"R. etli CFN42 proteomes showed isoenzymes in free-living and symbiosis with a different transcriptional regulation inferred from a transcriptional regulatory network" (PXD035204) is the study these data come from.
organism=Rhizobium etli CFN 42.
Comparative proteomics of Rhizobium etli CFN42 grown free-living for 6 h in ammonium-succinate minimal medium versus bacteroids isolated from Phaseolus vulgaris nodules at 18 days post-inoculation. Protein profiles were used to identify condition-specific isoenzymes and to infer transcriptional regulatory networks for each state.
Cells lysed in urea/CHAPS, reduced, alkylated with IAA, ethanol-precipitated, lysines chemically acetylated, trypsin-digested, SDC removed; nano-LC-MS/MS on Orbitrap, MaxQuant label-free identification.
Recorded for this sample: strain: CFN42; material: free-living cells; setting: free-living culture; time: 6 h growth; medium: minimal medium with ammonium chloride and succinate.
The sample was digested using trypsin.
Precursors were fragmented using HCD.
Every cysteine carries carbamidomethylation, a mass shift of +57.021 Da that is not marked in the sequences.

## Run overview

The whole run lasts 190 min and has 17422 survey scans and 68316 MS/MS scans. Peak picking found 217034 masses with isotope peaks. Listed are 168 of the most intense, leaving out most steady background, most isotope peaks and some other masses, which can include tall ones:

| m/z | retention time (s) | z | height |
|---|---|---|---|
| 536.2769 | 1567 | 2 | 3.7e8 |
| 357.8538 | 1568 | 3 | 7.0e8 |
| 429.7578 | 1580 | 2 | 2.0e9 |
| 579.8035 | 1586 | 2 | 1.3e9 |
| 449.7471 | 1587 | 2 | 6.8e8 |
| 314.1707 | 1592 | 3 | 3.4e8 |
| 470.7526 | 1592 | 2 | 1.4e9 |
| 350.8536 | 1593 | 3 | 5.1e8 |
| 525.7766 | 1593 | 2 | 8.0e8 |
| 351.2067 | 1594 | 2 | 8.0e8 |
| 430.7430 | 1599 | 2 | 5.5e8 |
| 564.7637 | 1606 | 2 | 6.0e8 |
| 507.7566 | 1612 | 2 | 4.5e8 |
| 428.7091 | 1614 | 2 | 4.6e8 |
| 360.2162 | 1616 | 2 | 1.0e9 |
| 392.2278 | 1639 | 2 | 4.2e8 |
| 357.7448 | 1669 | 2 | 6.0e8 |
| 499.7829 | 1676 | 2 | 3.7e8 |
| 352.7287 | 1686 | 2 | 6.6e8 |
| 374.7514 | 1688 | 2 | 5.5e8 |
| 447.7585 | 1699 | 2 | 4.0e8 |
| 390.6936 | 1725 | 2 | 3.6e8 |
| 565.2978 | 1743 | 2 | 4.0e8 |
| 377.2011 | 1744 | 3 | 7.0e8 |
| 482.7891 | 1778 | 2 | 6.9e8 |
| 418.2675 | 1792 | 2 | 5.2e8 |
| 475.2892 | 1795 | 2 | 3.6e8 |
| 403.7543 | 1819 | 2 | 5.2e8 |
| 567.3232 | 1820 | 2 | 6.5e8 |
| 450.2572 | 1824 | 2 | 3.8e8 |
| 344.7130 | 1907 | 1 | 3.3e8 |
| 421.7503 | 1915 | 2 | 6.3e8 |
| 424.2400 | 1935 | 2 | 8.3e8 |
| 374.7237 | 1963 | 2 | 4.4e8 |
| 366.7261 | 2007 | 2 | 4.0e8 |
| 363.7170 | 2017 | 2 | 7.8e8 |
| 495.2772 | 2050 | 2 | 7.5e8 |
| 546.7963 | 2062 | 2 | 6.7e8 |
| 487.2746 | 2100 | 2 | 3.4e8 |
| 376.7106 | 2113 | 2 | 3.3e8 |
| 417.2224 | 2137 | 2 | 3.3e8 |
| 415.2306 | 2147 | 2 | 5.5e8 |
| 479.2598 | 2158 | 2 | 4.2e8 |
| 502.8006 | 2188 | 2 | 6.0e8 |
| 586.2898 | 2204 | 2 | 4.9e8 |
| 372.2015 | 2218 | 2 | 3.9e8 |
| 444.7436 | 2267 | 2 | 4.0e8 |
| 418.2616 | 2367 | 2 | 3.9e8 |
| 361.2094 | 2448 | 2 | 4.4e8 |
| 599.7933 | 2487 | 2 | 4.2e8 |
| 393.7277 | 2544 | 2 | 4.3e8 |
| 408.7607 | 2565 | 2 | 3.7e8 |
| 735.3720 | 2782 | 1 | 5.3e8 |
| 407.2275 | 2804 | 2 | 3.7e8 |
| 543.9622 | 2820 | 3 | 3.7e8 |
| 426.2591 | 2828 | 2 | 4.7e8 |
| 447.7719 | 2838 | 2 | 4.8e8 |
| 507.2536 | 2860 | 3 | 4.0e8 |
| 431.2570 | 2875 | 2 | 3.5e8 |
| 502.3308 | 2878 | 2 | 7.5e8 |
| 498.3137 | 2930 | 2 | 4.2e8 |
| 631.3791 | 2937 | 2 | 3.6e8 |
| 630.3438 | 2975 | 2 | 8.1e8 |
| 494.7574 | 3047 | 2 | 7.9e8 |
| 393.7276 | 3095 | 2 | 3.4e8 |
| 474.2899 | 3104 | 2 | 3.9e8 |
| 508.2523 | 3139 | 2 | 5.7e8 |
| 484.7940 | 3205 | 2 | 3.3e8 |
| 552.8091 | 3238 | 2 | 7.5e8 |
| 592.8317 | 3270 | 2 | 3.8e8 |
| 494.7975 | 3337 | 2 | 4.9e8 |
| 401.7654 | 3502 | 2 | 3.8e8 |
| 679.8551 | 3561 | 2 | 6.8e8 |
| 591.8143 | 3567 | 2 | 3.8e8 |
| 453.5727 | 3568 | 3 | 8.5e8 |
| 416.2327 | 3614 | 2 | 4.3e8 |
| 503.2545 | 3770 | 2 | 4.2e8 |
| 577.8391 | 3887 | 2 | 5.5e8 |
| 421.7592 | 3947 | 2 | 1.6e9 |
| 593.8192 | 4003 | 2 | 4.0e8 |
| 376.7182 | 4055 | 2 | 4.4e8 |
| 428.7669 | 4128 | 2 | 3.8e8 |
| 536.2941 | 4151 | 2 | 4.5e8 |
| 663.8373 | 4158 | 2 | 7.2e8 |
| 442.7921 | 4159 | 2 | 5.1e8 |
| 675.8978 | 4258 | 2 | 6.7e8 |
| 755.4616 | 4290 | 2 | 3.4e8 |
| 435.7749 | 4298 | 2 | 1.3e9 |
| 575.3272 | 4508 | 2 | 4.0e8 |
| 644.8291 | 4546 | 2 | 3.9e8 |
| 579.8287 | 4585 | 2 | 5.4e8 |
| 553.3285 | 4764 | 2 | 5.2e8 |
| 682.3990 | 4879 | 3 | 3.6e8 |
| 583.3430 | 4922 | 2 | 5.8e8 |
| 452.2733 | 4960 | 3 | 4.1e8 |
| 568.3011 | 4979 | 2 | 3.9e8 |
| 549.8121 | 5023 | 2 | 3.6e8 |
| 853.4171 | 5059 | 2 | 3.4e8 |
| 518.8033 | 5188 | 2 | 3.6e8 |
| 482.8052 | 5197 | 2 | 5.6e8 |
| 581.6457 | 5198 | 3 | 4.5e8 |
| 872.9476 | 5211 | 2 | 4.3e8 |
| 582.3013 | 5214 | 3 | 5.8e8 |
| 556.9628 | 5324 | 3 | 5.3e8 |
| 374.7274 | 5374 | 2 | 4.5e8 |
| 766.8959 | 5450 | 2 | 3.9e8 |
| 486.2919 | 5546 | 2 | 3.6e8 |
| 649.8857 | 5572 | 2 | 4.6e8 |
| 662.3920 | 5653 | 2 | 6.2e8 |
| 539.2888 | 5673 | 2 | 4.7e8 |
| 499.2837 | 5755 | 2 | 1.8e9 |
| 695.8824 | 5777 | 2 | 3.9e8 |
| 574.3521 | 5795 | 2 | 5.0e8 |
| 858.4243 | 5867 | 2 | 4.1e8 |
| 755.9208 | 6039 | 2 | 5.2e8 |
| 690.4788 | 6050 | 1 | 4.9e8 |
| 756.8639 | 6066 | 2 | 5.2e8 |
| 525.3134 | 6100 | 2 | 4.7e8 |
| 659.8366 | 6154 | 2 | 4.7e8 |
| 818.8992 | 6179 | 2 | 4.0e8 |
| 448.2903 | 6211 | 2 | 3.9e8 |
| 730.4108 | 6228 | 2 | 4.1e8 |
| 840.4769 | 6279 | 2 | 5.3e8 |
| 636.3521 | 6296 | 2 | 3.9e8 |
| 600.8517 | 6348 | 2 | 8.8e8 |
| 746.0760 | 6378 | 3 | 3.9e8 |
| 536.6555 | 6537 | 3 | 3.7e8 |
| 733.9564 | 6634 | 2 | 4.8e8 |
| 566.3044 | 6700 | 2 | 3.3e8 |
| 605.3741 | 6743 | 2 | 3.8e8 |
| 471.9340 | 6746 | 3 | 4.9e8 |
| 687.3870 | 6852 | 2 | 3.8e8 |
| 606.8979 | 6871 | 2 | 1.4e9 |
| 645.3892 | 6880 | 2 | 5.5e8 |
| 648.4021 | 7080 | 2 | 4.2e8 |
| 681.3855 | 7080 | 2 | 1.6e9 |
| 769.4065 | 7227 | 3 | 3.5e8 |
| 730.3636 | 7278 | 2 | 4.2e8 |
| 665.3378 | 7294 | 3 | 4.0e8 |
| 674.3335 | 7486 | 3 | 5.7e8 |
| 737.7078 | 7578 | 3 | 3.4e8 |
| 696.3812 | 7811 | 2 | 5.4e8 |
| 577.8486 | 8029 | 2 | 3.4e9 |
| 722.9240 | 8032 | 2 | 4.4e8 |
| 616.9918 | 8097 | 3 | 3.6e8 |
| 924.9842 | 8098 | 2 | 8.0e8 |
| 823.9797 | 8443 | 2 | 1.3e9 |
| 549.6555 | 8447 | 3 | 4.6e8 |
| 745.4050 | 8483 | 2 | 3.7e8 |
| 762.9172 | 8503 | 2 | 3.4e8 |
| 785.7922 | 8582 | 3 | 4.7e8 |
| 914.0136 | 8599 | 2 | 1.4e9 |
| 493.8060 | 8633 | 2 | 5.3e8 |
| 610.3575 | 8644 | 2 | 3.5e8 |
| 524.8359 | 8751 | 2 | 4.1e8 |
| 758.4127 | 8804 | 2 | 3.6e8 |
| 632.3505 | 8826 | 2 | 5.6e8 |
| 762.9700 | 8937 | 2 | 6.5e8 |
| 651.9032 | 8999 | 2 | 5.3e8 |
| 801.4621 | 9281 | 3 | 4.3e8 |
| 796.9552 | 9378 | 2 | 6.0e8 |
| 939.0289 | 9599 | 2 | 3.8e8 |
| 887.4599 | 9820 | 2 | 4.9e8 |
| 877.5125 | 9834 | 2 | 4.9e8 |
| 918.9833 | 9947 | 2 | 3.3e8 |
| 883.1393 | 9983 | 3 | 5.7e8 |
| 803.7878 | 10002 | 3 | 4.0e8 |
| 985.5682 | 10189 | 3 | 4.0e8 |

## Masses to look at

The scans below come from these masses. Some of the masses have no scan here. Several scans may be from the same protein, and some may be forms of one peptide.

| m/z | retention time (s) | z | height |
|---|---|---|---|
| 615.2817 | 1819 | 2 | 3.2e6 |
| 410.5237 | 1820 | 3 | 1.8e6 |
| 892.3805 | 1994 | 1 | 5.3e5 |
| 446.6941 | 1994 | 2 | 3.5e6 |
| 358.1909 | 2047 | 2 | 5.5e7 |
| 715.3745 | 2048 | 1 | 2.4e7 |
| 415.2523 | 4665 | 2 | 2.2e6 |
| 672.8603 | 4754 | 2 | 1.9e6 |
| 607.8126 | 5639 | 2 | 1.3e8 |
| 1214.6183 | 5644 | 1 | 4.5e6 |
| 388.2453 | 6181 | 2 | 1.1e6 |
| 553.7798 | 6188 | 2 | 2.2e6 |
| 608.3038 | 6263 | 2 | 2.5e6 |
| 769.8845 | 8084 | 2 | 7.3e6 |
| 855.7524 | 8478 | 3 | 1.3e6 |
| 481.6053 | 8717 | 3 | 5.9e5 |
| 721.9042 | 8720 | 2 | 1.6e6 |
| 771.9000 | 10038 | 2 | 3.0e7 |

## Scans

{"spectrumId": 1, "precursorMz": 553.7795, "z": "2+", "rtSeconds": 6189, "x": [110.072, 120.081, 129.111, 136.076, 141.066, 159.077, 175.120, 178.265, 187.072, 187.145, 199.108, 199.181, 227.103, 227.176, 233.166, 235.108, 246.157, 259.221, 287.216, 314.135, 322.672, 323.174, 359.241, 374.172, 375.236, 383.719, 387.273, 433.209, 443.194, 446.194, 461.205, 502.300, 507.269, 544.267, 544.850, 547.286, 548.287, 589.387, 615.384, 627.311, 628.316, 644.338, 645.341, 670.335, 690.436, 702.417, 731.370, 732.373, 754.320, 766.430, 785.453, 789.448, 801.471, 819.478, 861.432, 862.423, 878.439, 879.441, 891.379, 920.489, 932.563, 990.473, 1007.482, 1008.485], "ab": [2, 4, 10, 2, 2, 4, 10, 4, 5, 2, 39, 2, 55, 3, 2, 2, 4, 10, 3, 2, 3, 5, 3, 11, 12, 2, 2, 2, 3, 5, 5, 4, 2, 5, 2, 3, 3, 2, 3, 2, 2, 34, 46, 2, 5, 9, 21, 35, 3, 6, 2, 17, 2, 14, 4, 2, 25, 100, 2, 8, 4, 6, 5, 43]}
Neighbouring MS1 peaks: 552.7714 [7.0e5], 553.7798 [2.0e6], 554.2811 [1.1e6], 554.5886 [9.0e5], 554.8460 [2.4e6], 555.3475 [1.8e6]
Top hit: GEMSSLDVLR
How sure: probable, 90%
Peaks accounted for: 159.077 a2 | 175.120 y1 | 187.072 b2 | 387.273 y3 | 502.300 y4 | 615.384 y5 | 702.417 y6 | 789.448 y7 | 920.489 y8

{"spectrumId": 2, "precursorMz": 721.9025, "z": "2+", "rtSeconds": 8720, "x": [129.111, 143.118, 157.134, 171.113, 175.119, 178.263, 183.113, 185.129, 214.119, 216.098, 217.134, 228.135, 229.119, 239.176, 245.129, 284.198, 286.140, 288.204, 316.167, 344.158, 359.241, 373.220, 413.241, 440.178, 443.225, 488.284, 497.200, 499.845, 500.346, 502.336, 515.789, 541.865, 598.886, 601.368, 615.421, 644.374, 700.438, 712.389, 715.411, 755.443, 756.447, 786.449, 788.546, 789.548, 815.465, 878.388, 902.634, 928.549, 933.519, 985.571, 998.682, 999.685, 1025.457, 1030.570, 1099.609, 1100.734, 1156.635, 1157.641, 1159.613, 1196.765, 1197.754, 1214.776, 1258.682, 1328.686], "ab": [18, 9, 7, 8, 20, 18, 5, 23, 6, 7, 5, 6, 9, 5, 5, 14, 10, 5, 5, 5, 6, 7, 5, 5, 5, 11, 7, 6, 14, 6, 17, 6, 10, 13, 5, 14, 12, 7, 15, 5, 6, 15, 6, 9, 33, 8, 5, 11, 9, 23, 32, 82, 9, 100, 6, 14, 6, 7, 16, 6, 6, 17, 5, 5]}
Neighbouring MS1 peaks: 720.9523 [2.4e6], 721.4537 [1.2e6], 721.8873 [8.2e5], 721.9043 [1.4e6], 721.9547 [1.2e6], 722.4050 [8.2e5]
Top hit: LAVEPFAAGLVAER
How sure: confident, 99%
Peaks accounted for: 157.134 a2 | 175.119 y1 | 185.129 b2 | 284.198 b3 | 316.167 int(PFA) | 413.241 b4 | 515.789 y10++ | 644.374 y6 | 715.411 y7 | 786.449 y8 | 933.519 y9 | 1030.570 y10 | 1159.613 y11 | 1258.682 y12
Further peaks fit a co-eluting peptide: LGDGNGLDVIEAIR (2+, m/z 721.39): 171.113 b2 | 286.140 b3 | 288.204 y2 | 359.241 y3 | 488.284 y4 | 601.368 y5 | 700.438 y6 | 815.465 y7 | 928.549 y8 | 985.571 y9 | 1099.609 y10 | 1156.635 y11 | 1328.686 y13

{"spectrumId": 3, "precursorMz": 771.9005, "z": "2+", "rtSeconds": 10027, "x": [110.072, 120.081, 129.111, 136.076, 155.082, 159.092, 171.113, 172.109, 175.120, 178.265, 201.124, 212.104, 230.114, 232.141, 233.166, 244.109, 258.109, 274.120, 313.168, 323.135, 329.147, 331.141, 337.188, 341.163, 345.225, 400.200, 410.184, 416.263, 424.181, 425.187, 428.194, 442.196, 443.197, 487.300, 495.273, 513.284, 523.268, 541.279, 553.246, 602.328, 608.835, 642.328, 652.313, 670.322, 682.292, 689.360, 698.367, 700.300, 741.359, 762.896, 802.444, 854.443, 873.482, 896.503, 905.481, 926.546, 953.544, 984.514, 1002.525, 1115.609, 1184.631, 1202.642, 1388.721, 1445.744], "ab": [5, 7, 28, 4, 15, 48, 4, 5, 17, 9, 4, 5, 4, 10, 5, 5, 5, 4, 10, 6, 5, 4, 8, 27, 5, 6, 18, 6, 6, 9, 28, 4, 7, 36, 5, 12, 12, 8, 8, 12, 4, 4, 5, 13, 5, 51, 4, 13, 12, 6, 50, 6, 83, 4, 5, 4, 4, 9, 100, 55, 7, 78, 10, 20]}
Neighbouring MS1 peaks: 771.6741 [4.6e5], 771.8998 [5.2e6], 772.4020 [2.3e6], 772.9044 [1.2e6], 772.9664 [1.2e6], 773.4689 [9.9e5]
Top hit: PGWSLEALSDAALGR
How sure: confident, 99%
Peaks accounted for: 155.082 b2 | 159.092 imm W | 171.113 int(LG) | 175.120 y1 | 201.124 int(SL) | 232.141 y2 | 244.109 int(GW) | 258.109 int(DAA) | 274.120 int(WS) | 313.168 a3 | 331.141 int(GWS) | 341.163 b3 | 345.225 y3 | 400.200 a4 | 410.184 b4-H2O | 416.263 y4 | 428.194 b4 | 487.300 y5 | 513.284 a5 | 523.268 b5-H2O | 541.279 b5 | 602.328 y6 | 642.328 a6 | 652.313 b6-H2O | 670.322 b6 | 689.360 y7 | 741.359 b7 | 762.896 precursor-H2O++ | 802.444 y8 | 854.443 b8 | 873.482 y9 | 984.514 y10-H2O | 1002.525 y10 | 1115.609 y11 | 1184.631 y12-H2O | 1202.642 y12 | 1388.721 y13 | 1445.744 y14

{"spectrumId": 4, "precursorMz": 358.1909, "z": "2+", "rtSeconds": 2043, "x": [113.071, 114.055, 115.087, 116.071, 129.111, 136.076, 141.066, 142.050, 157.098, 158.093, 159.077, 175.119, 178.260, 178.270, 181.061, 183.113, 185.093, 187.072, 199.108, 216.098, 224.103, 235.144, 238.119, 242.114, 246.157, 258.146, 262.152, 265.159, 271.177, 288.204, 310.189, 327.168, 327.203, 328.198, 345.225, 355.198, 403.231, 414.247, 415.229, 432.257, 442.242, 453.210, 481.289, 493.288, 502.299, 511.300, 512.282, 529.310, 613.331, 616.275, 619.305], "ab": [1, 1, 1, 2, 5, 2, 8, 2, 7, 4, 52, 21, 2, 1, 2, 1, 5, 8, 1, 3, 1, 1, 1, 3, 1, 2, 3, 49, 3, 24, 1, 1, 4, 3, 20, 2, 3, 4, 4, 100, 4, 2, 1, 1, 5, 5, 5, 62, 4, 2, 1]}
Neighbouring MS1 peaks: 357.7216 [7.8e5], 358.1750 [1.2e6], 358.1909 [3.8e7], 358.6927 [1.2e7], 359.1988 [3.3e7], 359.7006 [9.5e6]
Top hit: DAPSGLR
How sure: confident, 98%
Peaks accounted for: 157.098 int(PS-CO) | 158.093 y1-NH3 | 159.077 a2 | 175.119 y1 | 185.093 int(PS) | 187.072 b2 | 224.103 int(PSG-H2O) | 242.114 int(PSG) | 258.146 int(SGL) | 265.159 y5++ | 271.177 y2-NH3 | 288.204 y2 | 328.198 y3-NH3 | 345.225 y3 | 355.198 int(PSGL) | 414.247 y4-H2O | 415.229 y4-NH3 | 432.257 y4 | 511.300 y5-H2O | 512.282 y5-NH3 | 529.310 y5

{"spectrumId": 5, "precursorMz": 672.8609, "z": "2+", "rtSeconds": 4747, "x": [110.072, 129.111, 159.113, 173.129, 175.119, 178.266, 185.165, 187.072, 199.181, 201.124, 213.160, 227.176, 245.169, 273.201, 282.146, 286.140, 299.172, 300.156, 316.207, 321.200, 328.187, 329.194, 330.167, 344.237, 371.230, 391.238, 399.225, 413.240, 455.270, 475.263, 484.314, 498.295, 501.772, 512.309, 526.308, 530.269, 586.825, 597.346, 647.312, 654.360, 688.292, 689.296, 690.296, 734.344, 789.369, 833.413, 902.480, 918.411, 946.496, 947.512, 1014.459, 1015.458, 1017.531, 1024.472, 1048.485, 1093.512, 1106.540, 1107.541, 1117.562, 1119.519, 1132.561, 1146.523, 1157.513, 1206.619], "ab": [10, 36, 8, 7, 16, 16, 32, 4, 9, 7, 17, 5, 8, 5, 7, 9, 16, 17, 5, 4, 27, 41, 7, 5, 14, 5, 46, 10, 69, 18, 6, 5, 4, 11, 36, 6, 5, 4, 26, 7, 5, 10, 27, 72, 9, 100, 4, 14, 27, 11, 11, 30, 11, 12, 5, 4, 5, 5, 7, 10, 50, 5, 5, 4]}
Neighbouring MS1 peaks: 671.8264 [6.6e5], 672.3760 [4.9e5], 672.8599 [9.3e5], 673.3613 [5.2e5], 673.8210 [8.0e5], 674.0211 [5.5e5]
Top hit: IVDAIVSGDSAAAR
How sure: confident, 99%
Peaks accounted for: 175.119 y1 | 185.165 a2 | 187.072 int(DA) | 213.160 b2 | 286.140 int(VDA) | 300.156 int(DAI) | 328.187 b3 | 371.230 a4 | 399.225 b4 | 475.263 y5 | 484.314 a5 | 512.309 b5 | 647.312 y7 | 734.344 y8 | 833.413 y9 | 946.496 y10 | 1017.531 y11 | 1132.561 y12

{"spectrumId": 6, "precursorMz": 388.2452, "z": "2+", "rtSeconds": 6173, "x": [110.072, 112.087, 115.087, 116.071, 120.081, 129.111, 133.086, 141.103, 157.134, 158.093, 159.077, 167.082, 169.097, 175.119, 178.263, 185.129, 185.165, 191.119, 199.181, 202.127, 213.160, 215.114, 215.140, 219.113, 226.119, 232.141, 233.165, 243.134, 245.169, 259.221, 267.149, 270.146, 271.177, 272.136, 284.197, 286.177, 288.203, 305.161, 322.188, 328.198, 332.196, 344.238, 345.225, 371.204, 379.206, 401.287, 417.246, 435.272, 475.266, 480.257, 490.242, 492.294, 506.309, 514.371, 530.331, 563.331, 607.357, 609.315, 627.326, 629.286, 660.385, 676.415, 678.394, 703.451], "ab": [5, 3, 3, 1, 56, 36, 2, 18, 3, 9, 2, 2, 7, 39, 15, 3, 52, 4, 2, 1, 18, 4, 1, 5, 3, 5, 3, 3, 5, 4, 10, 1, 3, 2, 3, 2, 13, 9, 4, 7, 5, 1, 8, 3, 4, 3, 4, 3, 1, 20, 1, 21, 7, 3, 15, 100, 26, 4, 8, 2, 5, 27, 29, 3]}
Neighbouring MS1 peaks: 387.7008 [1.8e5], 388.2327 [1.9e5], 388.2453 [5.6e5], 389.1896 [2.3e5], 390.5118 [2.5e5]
Top hit: VLAFLGR
How sure: confident, 99%
Peaks accounted for: 112.087 imm R-NH3 | 120.081 imm F | 157.134 int(LA-CO) | 158.093 y1-NH3 | 175.119 y1 | 185.129 int(LA) | 185.165 a2 | 191.119 int(AF-CO) | 213.160 b2 | 215.114 y2-NH3 | 219.113 int(AF) | 232.141 y2 | 284.197 b3 | 328.198 y3-NH3 | 332.196 int(LAF) | 345.225 y3 | 475.266 y4-NH3 | 492.294 y4 | 563.331 y5 | 676.415 y6

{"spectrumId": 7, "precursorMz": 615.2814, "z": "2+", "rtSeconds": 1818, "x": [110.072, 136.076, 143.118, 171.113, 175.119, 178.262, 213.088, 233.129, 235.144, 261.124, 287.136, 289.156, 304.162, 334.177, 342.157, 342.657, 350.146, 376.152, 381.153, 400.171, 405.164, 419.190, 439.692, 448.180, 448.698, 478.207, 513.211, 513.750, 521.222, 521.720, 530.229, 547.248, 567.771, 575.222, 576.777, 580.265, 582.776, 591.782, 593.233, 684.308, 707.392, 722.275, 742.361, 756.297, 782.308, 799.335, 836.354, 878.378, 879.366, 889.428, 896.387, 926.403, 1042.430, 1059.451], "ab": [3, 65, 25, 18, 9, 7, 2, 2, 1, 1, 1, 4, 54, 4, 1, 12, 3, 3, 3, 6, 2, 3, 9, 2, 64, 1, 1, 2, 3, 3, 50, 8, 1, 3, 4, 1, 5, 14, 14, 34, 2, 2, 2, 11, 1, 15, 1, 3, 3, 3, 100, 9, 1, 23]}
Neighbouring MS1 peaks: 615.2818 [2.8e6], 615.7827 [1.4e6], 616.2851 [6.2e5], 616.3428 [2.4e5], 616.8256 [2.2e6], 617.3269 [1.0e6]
Top hit: AVYPDHQDER
How sure: confident, 99%
Peaks accounted for: 110.072 imm H | 136.076 imm Y | 143.118 a2 | 171.113 b2 | 175.119 y1 | 213.088 int(PD) | 233.129 int(YP-CO) | 261.124 int(YP) | 287.136 y2-NH3 | 304.162 y2 | 334.177 b3 | 342.657 y5++ | 350.146 int(PDH) | 376.152 int(YPD) | 381.153 int(DHQ) | 400.171 y6++ | 419.190 y3 | 439.692 y7-H2O++ | 448.698 y7++ | 478.207 int(PDHQ) | 513.211 int(YPDH) | 521.222 y8-H2O++ | 521.720 y8-NH3++ | 530.229 y8++ | 547.248 y4 | 593.233 int(PDHQD) | 684.308 y5 | 722.275 int(PDHQDE) | 782.308 y6-NH3 | 799.335 y6 | 878.378 y7-H2O | 879.366 y7-NH3 | 896.387 y7 | 926.403 b8 | 1042.430 y8-NH3 | 1059.451 y8

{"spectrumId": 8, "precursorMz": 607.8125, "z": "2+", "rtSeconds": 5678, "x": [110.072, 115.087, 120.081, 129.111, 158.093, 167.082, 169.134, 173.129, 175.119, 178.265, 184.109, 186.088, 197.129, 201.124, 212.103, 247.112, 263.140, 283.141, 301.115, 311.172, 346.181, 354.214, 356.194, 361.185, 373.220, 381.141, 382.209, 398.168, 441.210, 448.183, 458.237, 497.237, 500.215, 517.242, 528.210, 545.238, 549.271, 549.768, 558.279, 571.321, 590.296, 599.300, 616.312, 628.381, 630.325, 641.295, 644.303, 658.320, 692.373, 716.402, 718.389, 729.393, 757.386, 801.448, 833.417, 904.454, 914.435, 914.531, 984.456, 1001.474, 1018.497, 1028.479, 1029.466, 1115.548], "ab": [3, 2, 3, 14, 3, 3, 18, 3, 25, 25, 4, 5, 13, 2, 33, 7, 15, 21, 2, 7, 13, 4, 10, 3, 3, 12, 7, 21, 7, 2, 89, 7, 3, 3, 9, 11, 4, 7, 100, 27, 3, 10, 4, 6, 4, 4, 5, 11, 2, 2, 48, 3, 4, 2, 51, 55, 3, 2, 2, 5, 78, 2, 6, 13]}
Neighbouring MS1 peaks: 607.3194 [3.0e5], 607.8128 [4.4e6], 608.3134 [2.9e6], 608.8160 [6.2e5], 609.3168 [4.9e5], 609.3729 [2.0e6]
Top hit: VPNADFIPADR
How sure: confident, 99%
Peaks accounted for: 120.081 imm F | 158.093 y1-NH3 | 169.134 a2 | 175.119 y1 | 184.109 int(PN-CO) | 186.088 int(NA) | 197.129 b2 | 212.103 int(PN) | 283.141 int(PNA) | 301.115 int(NAD) | 311.172 b3 | 354.214 a4 | 361.185 y3 | 382.209 b4 | 398.168 int(PNAD) | 441.210 y4-NH3 | 448.183 int(NADF) | 458.237 y4 | 497.237 b5 | 545.238 int(PNADF) | 549.271 y10-H2O++ | 549.768 y10-NH3++ | 558.279 y10++ | 571.321 y5 | 599.300 precursor-NH3++ | 616.312 a6 | 644.303 b6 | 658.320 int(PNADFI) | 718.389 y6 | 729.393 a7 | 757.386 b7 | 833.417 y7 | 904.454 y8 | 1001.474 y9-NH3 | 1018.497 y9 | 1115.548 y10

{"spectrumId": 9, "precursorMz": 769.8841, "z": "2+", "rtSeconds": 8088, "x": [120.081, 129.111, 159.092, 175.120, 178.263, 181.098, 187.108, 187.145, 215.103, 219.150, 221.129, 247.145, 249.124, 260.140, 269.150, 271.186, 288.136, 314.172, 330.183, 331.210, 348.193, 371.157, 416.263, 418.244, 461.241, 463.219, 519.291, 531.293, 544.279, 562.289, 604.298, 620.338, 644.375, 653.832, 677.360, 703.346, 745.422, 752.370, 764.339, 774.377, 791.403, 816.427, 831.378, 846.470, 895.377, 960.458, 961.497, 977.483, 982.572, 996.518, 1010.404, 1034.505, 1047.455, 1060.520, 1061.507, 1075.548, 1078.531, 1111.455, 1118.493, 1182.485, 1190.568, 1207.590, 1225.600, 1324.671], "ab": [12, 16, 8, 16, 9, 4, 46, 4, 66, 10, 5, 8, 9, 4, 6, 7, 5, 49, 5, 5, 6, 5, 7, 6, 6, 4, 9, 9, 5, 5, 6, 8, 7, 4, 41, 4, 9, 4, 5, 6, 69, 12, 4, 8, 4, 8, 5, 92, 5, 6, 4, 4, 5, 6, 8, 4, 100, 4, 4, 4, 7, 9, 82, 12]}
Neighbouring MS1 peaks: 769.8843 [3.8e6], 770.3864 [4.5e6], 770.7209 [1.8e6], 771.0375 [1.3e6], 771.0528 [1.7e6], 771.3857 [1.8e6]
Top hit: DVVFTWNGTTSGVR
How sure: confident, 99%
Peaks accounted for: 120.081 imm F | 159.092 imm W | 175.120 y1 | 187.108 a2 | 215.103 b2 | 219.150 int(VF-CO) | 221.129 int(FT-CO) | 247.145 int(VF) | 249.124 int(FT) | 260.140 int(TW-CO) | 288.136 int(TW) | 314.172 b3 | 330.183 int(VFT-H2O) | 331.210 y3 | 348.193 int(VFT) | 418.244 y4 | 461.241 b4 | 519.291 y5 | 544.279 b5-H2O | 562.289 b5 | 604.298 y11-H2O++ | 620.338 y6 | 653.832 y12-H2O++ | 677.360 y7 | 774.377 y8-NH3 | 791.403 y8 | 960.458 y9-NH3 | 977.483 y9 | 1060.520 y10-H2O | 1061.507 y10-NH3 | 1078.531 y10 | 1207.590 y11-H2O | 1225.600 y11 | 1324.671 y12

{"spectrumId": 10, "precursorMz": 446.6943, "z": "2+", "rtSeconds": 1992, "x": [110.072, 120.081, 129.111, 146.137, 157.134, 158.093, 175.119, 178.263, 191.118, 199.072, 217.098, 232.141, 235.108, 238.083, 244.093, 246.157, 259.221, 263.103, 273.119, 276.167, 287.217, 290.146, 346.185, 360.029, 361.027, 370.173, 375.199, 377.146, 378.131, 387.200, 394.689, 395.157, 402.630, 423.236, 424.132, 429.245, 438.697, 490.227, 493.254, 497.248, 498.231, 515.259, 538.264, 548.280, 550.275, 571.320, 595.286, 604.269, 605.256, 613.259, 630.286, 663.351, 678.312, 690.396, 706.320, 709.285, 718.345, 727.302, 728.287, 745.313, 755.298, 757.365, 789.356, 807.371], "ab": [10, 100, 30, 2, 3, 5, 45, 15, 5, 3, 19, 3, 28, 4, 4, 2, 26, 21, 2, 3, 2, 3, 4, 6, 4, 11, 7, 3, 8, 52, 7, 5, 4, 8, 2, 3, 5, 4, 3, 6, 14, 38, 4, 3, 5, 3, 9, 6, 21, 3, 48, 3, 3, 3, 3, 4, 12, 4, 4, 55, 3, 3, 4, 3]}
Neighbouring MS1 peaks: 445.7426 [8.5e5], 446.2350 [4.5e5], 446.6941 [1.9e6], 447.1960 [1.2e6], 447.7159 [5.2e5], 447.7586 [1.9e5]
Top hit: FDDQPDR
How sure: confident, 99%
Peaks accounted for: 120.081 imm F | 158.093 y1-NH3 | 175.119 y1 | 235.108 a2 | 244.093 int(DQ) | 263.103 b2 | 273.119 y2-NH3 | 290.146 y2 | 370.173 y3-NH3 | 378.131 b3 | 387.200 y3 | 497.248 y4-H2O | 498.231 y4-NH3 | 515.259 y4 | 613.259 y5-NH3 | 630.286 y5 | 727.302 y6-H2O | 728.287 y6-NH3 | 745.313 y6

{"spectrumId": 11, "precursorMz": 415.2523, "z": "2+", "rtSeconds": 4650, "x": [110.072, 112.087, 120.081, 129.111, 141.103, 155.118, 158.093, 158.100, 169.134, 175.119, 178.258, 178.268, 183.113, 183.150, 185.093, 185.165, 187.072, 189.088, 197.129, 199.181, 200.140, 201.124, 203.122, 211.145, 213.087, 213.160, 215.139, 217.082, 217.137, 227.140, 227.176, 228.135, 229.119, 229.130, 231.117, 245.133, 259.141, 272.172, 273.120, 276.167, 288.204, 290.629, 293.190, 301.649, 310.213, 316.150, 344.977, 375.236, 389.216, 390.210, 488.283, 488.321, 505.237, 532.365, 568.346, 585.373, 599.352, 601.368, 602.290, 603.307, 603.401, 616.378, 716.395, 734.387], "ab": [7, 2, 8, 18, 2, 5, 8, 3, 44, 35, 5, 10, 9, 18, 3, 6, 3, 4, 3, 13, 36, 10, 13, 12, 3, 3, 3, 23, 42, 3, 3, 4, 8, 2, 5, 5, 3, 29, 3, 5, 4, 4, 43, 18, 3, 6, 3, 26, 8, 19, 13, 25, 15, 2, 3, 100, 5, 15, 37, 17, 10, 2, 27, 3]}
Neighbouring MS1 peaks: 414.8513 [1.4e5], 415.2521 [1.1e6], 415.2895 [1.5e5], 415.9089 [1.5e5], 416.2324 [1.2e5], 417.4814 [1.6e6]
Top hit: IMPLVTR
How sure: probable, 85%
Not ruled out: other - unlikely, 15%
Peaks accounted for: 112.087 imm R-NH3 | 158.093 y1-NH3 | 175.119 y1 | 217.137 a2 | 245.133 b2 | 259.141 y2-NH3 | 276.167 y2 | 293.190 y5++ | 310.213 int(PLV) | 375.236 y3 | 488.321 y4 | 568.346 y5-NH3 | 585.373 y5

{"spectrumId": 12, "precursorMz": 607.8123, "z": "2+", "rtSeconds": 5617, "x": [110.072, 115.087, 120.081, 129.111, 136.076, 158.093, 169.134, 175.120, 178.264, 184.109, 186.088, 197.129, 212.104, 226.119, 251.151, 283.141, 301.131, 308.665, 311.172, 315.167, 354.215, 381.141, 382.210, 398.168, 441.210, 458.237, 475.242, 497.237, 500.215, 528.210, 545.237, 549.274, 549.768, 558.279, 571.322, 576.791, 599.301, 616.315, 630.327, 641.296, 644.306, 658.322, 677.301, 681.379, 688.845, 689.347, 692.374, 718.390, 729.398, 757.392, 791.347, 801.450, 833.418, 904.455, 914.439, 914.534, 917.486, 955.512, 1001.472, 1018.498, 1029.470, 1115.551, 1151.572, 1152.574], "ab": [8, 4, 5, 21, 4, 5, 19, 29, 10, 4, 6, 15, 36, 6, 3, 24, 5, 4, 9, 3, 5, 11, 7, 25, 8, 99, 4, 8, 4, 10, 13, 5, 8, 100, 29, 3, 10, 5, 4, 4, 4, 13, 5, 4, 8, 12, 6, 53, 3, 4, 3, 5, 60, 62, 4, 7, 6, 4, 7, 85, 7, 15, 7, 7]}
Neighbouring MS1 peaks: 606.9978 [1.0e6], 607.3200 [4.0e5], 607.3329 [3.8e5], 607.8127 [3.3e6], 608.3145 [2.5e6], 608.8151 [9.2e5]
Same precursor as scan 8. Recurring here: that scan's y4, y5, y6, y7, y8, y9, y10 and y10++.
Top hit: VPNADFIPADR
How sure: confident, 99%
Peaks accounted for: 120.081 imm F | 158.093 y1-NH3 | 169.134 a2 | 175.120 y1 | 184.109 int(PN-CO) | 186.088 int(NA) | 197.129 b2 | 212.104 int(PN) | 283.141 int(PNA) | 311.172 b3 | 354.215 a4 | 382.210 b4 | 398.168 int(PNAD) | 441.210 y4-NH3 | 458.237 y4 | 497.237 b5 | 545.237 int(PNADF) | 549.274 y10-H2O++ | 549.768 y10-NH3++ | 558.279 y10++ | 571.322 y5 | 599.301 precursor-NH3++ | 616.315 a6 | 644.306 b6 | 658.322 int(PNADFI) | 718.390 y6 | 729.398 a7 | 757.392 b7 | 833.418 y7 | 904.455 y8 | 1001.472 y9-NH3 | 1018.498 y9 | 1115.551 y10

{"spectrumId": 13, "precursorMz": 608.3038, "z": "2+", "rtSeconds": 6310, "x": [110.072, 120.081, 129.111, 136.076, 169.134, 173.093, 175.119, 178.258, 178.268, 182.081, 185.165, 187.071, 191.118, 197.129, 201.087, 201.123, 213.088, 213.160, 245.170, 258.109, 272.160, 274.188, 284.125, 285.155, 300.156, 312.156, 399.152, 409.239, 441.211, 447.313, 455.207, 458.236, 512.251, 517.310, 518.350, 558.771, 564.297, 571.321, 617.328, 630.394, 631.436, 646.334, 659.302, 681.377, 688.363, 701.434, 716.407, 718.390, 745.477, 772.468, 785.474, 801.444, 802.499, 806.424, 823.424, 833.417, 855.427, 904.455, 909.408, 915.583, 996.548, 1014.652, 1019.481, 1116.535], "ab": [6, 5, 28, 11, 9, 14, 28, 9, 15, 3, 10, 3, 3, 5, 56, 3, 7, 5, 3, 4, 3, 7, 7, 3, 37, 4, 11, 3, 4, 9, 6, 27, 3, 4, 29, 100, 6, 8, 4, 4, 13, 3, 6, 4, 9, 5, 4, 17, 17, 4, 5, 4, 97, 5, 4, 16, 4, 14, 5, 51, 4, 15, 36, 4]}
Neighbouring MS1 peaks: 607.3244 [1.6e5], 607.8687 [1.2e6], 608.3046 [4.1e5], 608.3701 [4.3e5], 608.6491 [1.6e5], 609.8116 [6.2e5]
Compared with scan 8, this peptide measures about 0.98 Da heavier. Recurring here: scan 8's b2, y1, y4, y5, y6, y7 and y8. Moved by the same mass, divided by the ion's charge: scan 8's b3 to 312.156, y9 to 1019.481, y10 to 1116.535, y10++ to 558.771.
Top hit: VPN(deam)ADFIPADR
How sure: confident, 99%
Peaks accounted for: 120.081 imm F | 169.134 a2 | 175.119 y1 | 197.129 b2 | 284.125 int(PN(deam)A) | 312.156 b3 | 399.152 int(PN(deam)AD) | 441.211 y4-NH3 | 458.236 y4 | 558.771 y10++ | 571.321 y5 | 659.302 int(PN(deam)ADFI) | 718.390 y6 | 833.417 y7 | 855.427 b8 | 904.455 y8 | 1019.481 y9 | 1116.535 y10

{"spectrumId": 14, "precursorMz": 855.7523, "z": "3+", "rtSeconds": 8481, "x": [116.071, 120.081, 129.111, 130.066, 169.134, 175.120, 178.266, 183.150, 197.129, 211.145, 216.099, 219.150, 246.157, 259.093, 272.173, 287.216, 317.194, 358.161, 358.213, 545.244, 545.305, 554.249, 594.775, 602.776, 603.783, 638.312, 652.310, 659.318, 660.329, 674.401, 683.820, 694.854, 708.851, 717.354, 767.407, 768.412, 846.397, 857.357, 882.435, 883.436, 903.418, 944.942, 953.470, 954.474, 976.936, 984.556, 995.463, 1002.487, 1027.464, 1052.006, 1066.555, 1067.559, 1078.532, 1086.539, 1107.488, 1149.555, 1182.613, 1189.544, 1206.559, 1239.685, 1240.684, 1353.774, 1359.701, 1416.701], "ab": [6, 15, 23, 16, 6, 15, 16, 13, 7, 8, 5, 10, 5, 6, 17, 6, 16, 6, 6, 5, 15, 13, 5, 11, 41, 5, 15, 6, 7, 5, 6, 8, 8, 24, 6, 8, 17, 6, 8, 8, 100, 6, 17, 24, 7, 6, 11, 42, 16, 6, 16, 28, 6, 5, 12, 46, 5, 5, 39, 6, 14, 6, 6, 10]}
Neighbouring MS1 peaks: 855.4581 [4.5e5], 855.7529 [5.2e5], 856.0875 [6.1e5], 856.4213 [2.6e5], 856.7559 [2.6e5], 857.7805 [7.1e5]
Top hit: VPVQIHGMDNDPIFVGEGDIDAAR
How sure: confident, 99%
Peaks accounted for: 120.081 imm F | 169.134 a2 | 175.120 y1 | 183.150 int(PI-CO) | 197.129 b2 | 211.145 int(PI) | 246.157 y2 | 317.194 y3 | 358.213 int(PIF) | 545.305 y5 | 594.775 b11-H2O++ | 603.783 b11++ | 652.310 b12++ | 660.329 y6 | 674.401 b6 | 708.851 b13++ | 717.354 y7 | 846.397 y8 | 903.418 y9 | 944.942 b18-NH3++ | 953.470 b18++ | 1002.487 y10 | 1149.555 y11 | 1206.559 b11 | 1359.701 y13 | 1416.701 b13

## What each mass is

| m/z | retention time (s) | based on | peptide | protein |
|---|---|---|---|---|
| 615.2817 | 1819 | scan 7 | AVYPDHQDER | relA |
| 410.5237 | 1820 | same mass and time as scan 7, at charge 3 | AVYPDHQDER | relA |
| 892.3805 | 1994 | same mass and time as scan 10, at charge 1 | FDDQPDR | relA |
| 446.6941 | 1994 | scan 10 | FDDQPDR | relA |
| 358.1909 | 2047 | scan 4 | DAPSGLR | serC |
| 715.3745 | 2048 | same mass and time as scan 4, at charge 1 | DAPSGLR | serC |
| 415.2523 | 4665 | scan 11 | IMPLVTR | relA |
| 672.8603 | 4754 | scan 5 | IVDAIVSGDSAAAR | Probable transcriptional regulator protein, GntR family (Q2K8G3) |
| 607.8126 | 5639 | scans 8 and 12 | VPNADFIPADR | serC |
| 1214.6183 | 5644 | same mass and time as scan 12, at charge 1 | VPNADFIPADR | serC |
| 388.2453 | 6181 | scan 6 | VLAFLGR | Hypothetical conserved protein (Q2K702) |
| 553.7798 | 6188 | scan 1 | GEMSSLDVLR | relA |
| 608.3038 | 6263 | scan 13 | VPN(deam)ADFIPADR | serC |
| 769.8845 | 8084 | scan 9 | DVVFTWNGTTSGVR | serC |
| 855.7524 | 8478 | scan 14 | VPVQIHGMDNDPIFVGEGDIDAAR | Hypothetical conserved protein (Q2K702) |
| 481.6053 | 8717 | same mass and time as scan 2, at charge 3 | LAVEPFAAGLVAER | Probable transcriptional regulator protein, GntR family (Q2K8G3) |
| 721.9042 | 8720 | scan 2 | LAVEPFAAGLVAER | Probable transcriptional regulator protein, GntR family (Q2K8G3) |
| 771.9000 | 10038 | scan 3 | PGWSLEALSDAALGR | serC |

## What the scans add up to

- Scans 1, 7, 10 and 11: 4 peptides of GTP pyrophosphokinase rsh (relA, Q2KAE8). These scans cover residues 435-441, 533-552 and 645-651 of its 744 residues.
- Scans 2 and 5: 2 peptides of Probable transcriptional regulator protein, GntR family (RHE_CH02089, Q2K8G3). These scans cover residues 95-108 and 190-203 of its 237 residues.
- Scans 3, 4, 8, 9, 12 and 13: 4 peptides of phosphoserine transaminase (serC, Q2K4M5). These scans cover residues 25-39, 139-163 and 351-357 of its 392 residues.
- Scans 6 and 14: 2 peptides of Hypothetical conserved protein (RHE_CH02612, Q2K702). These scans cover residues 122-145 and 186-192 of its 193 residues.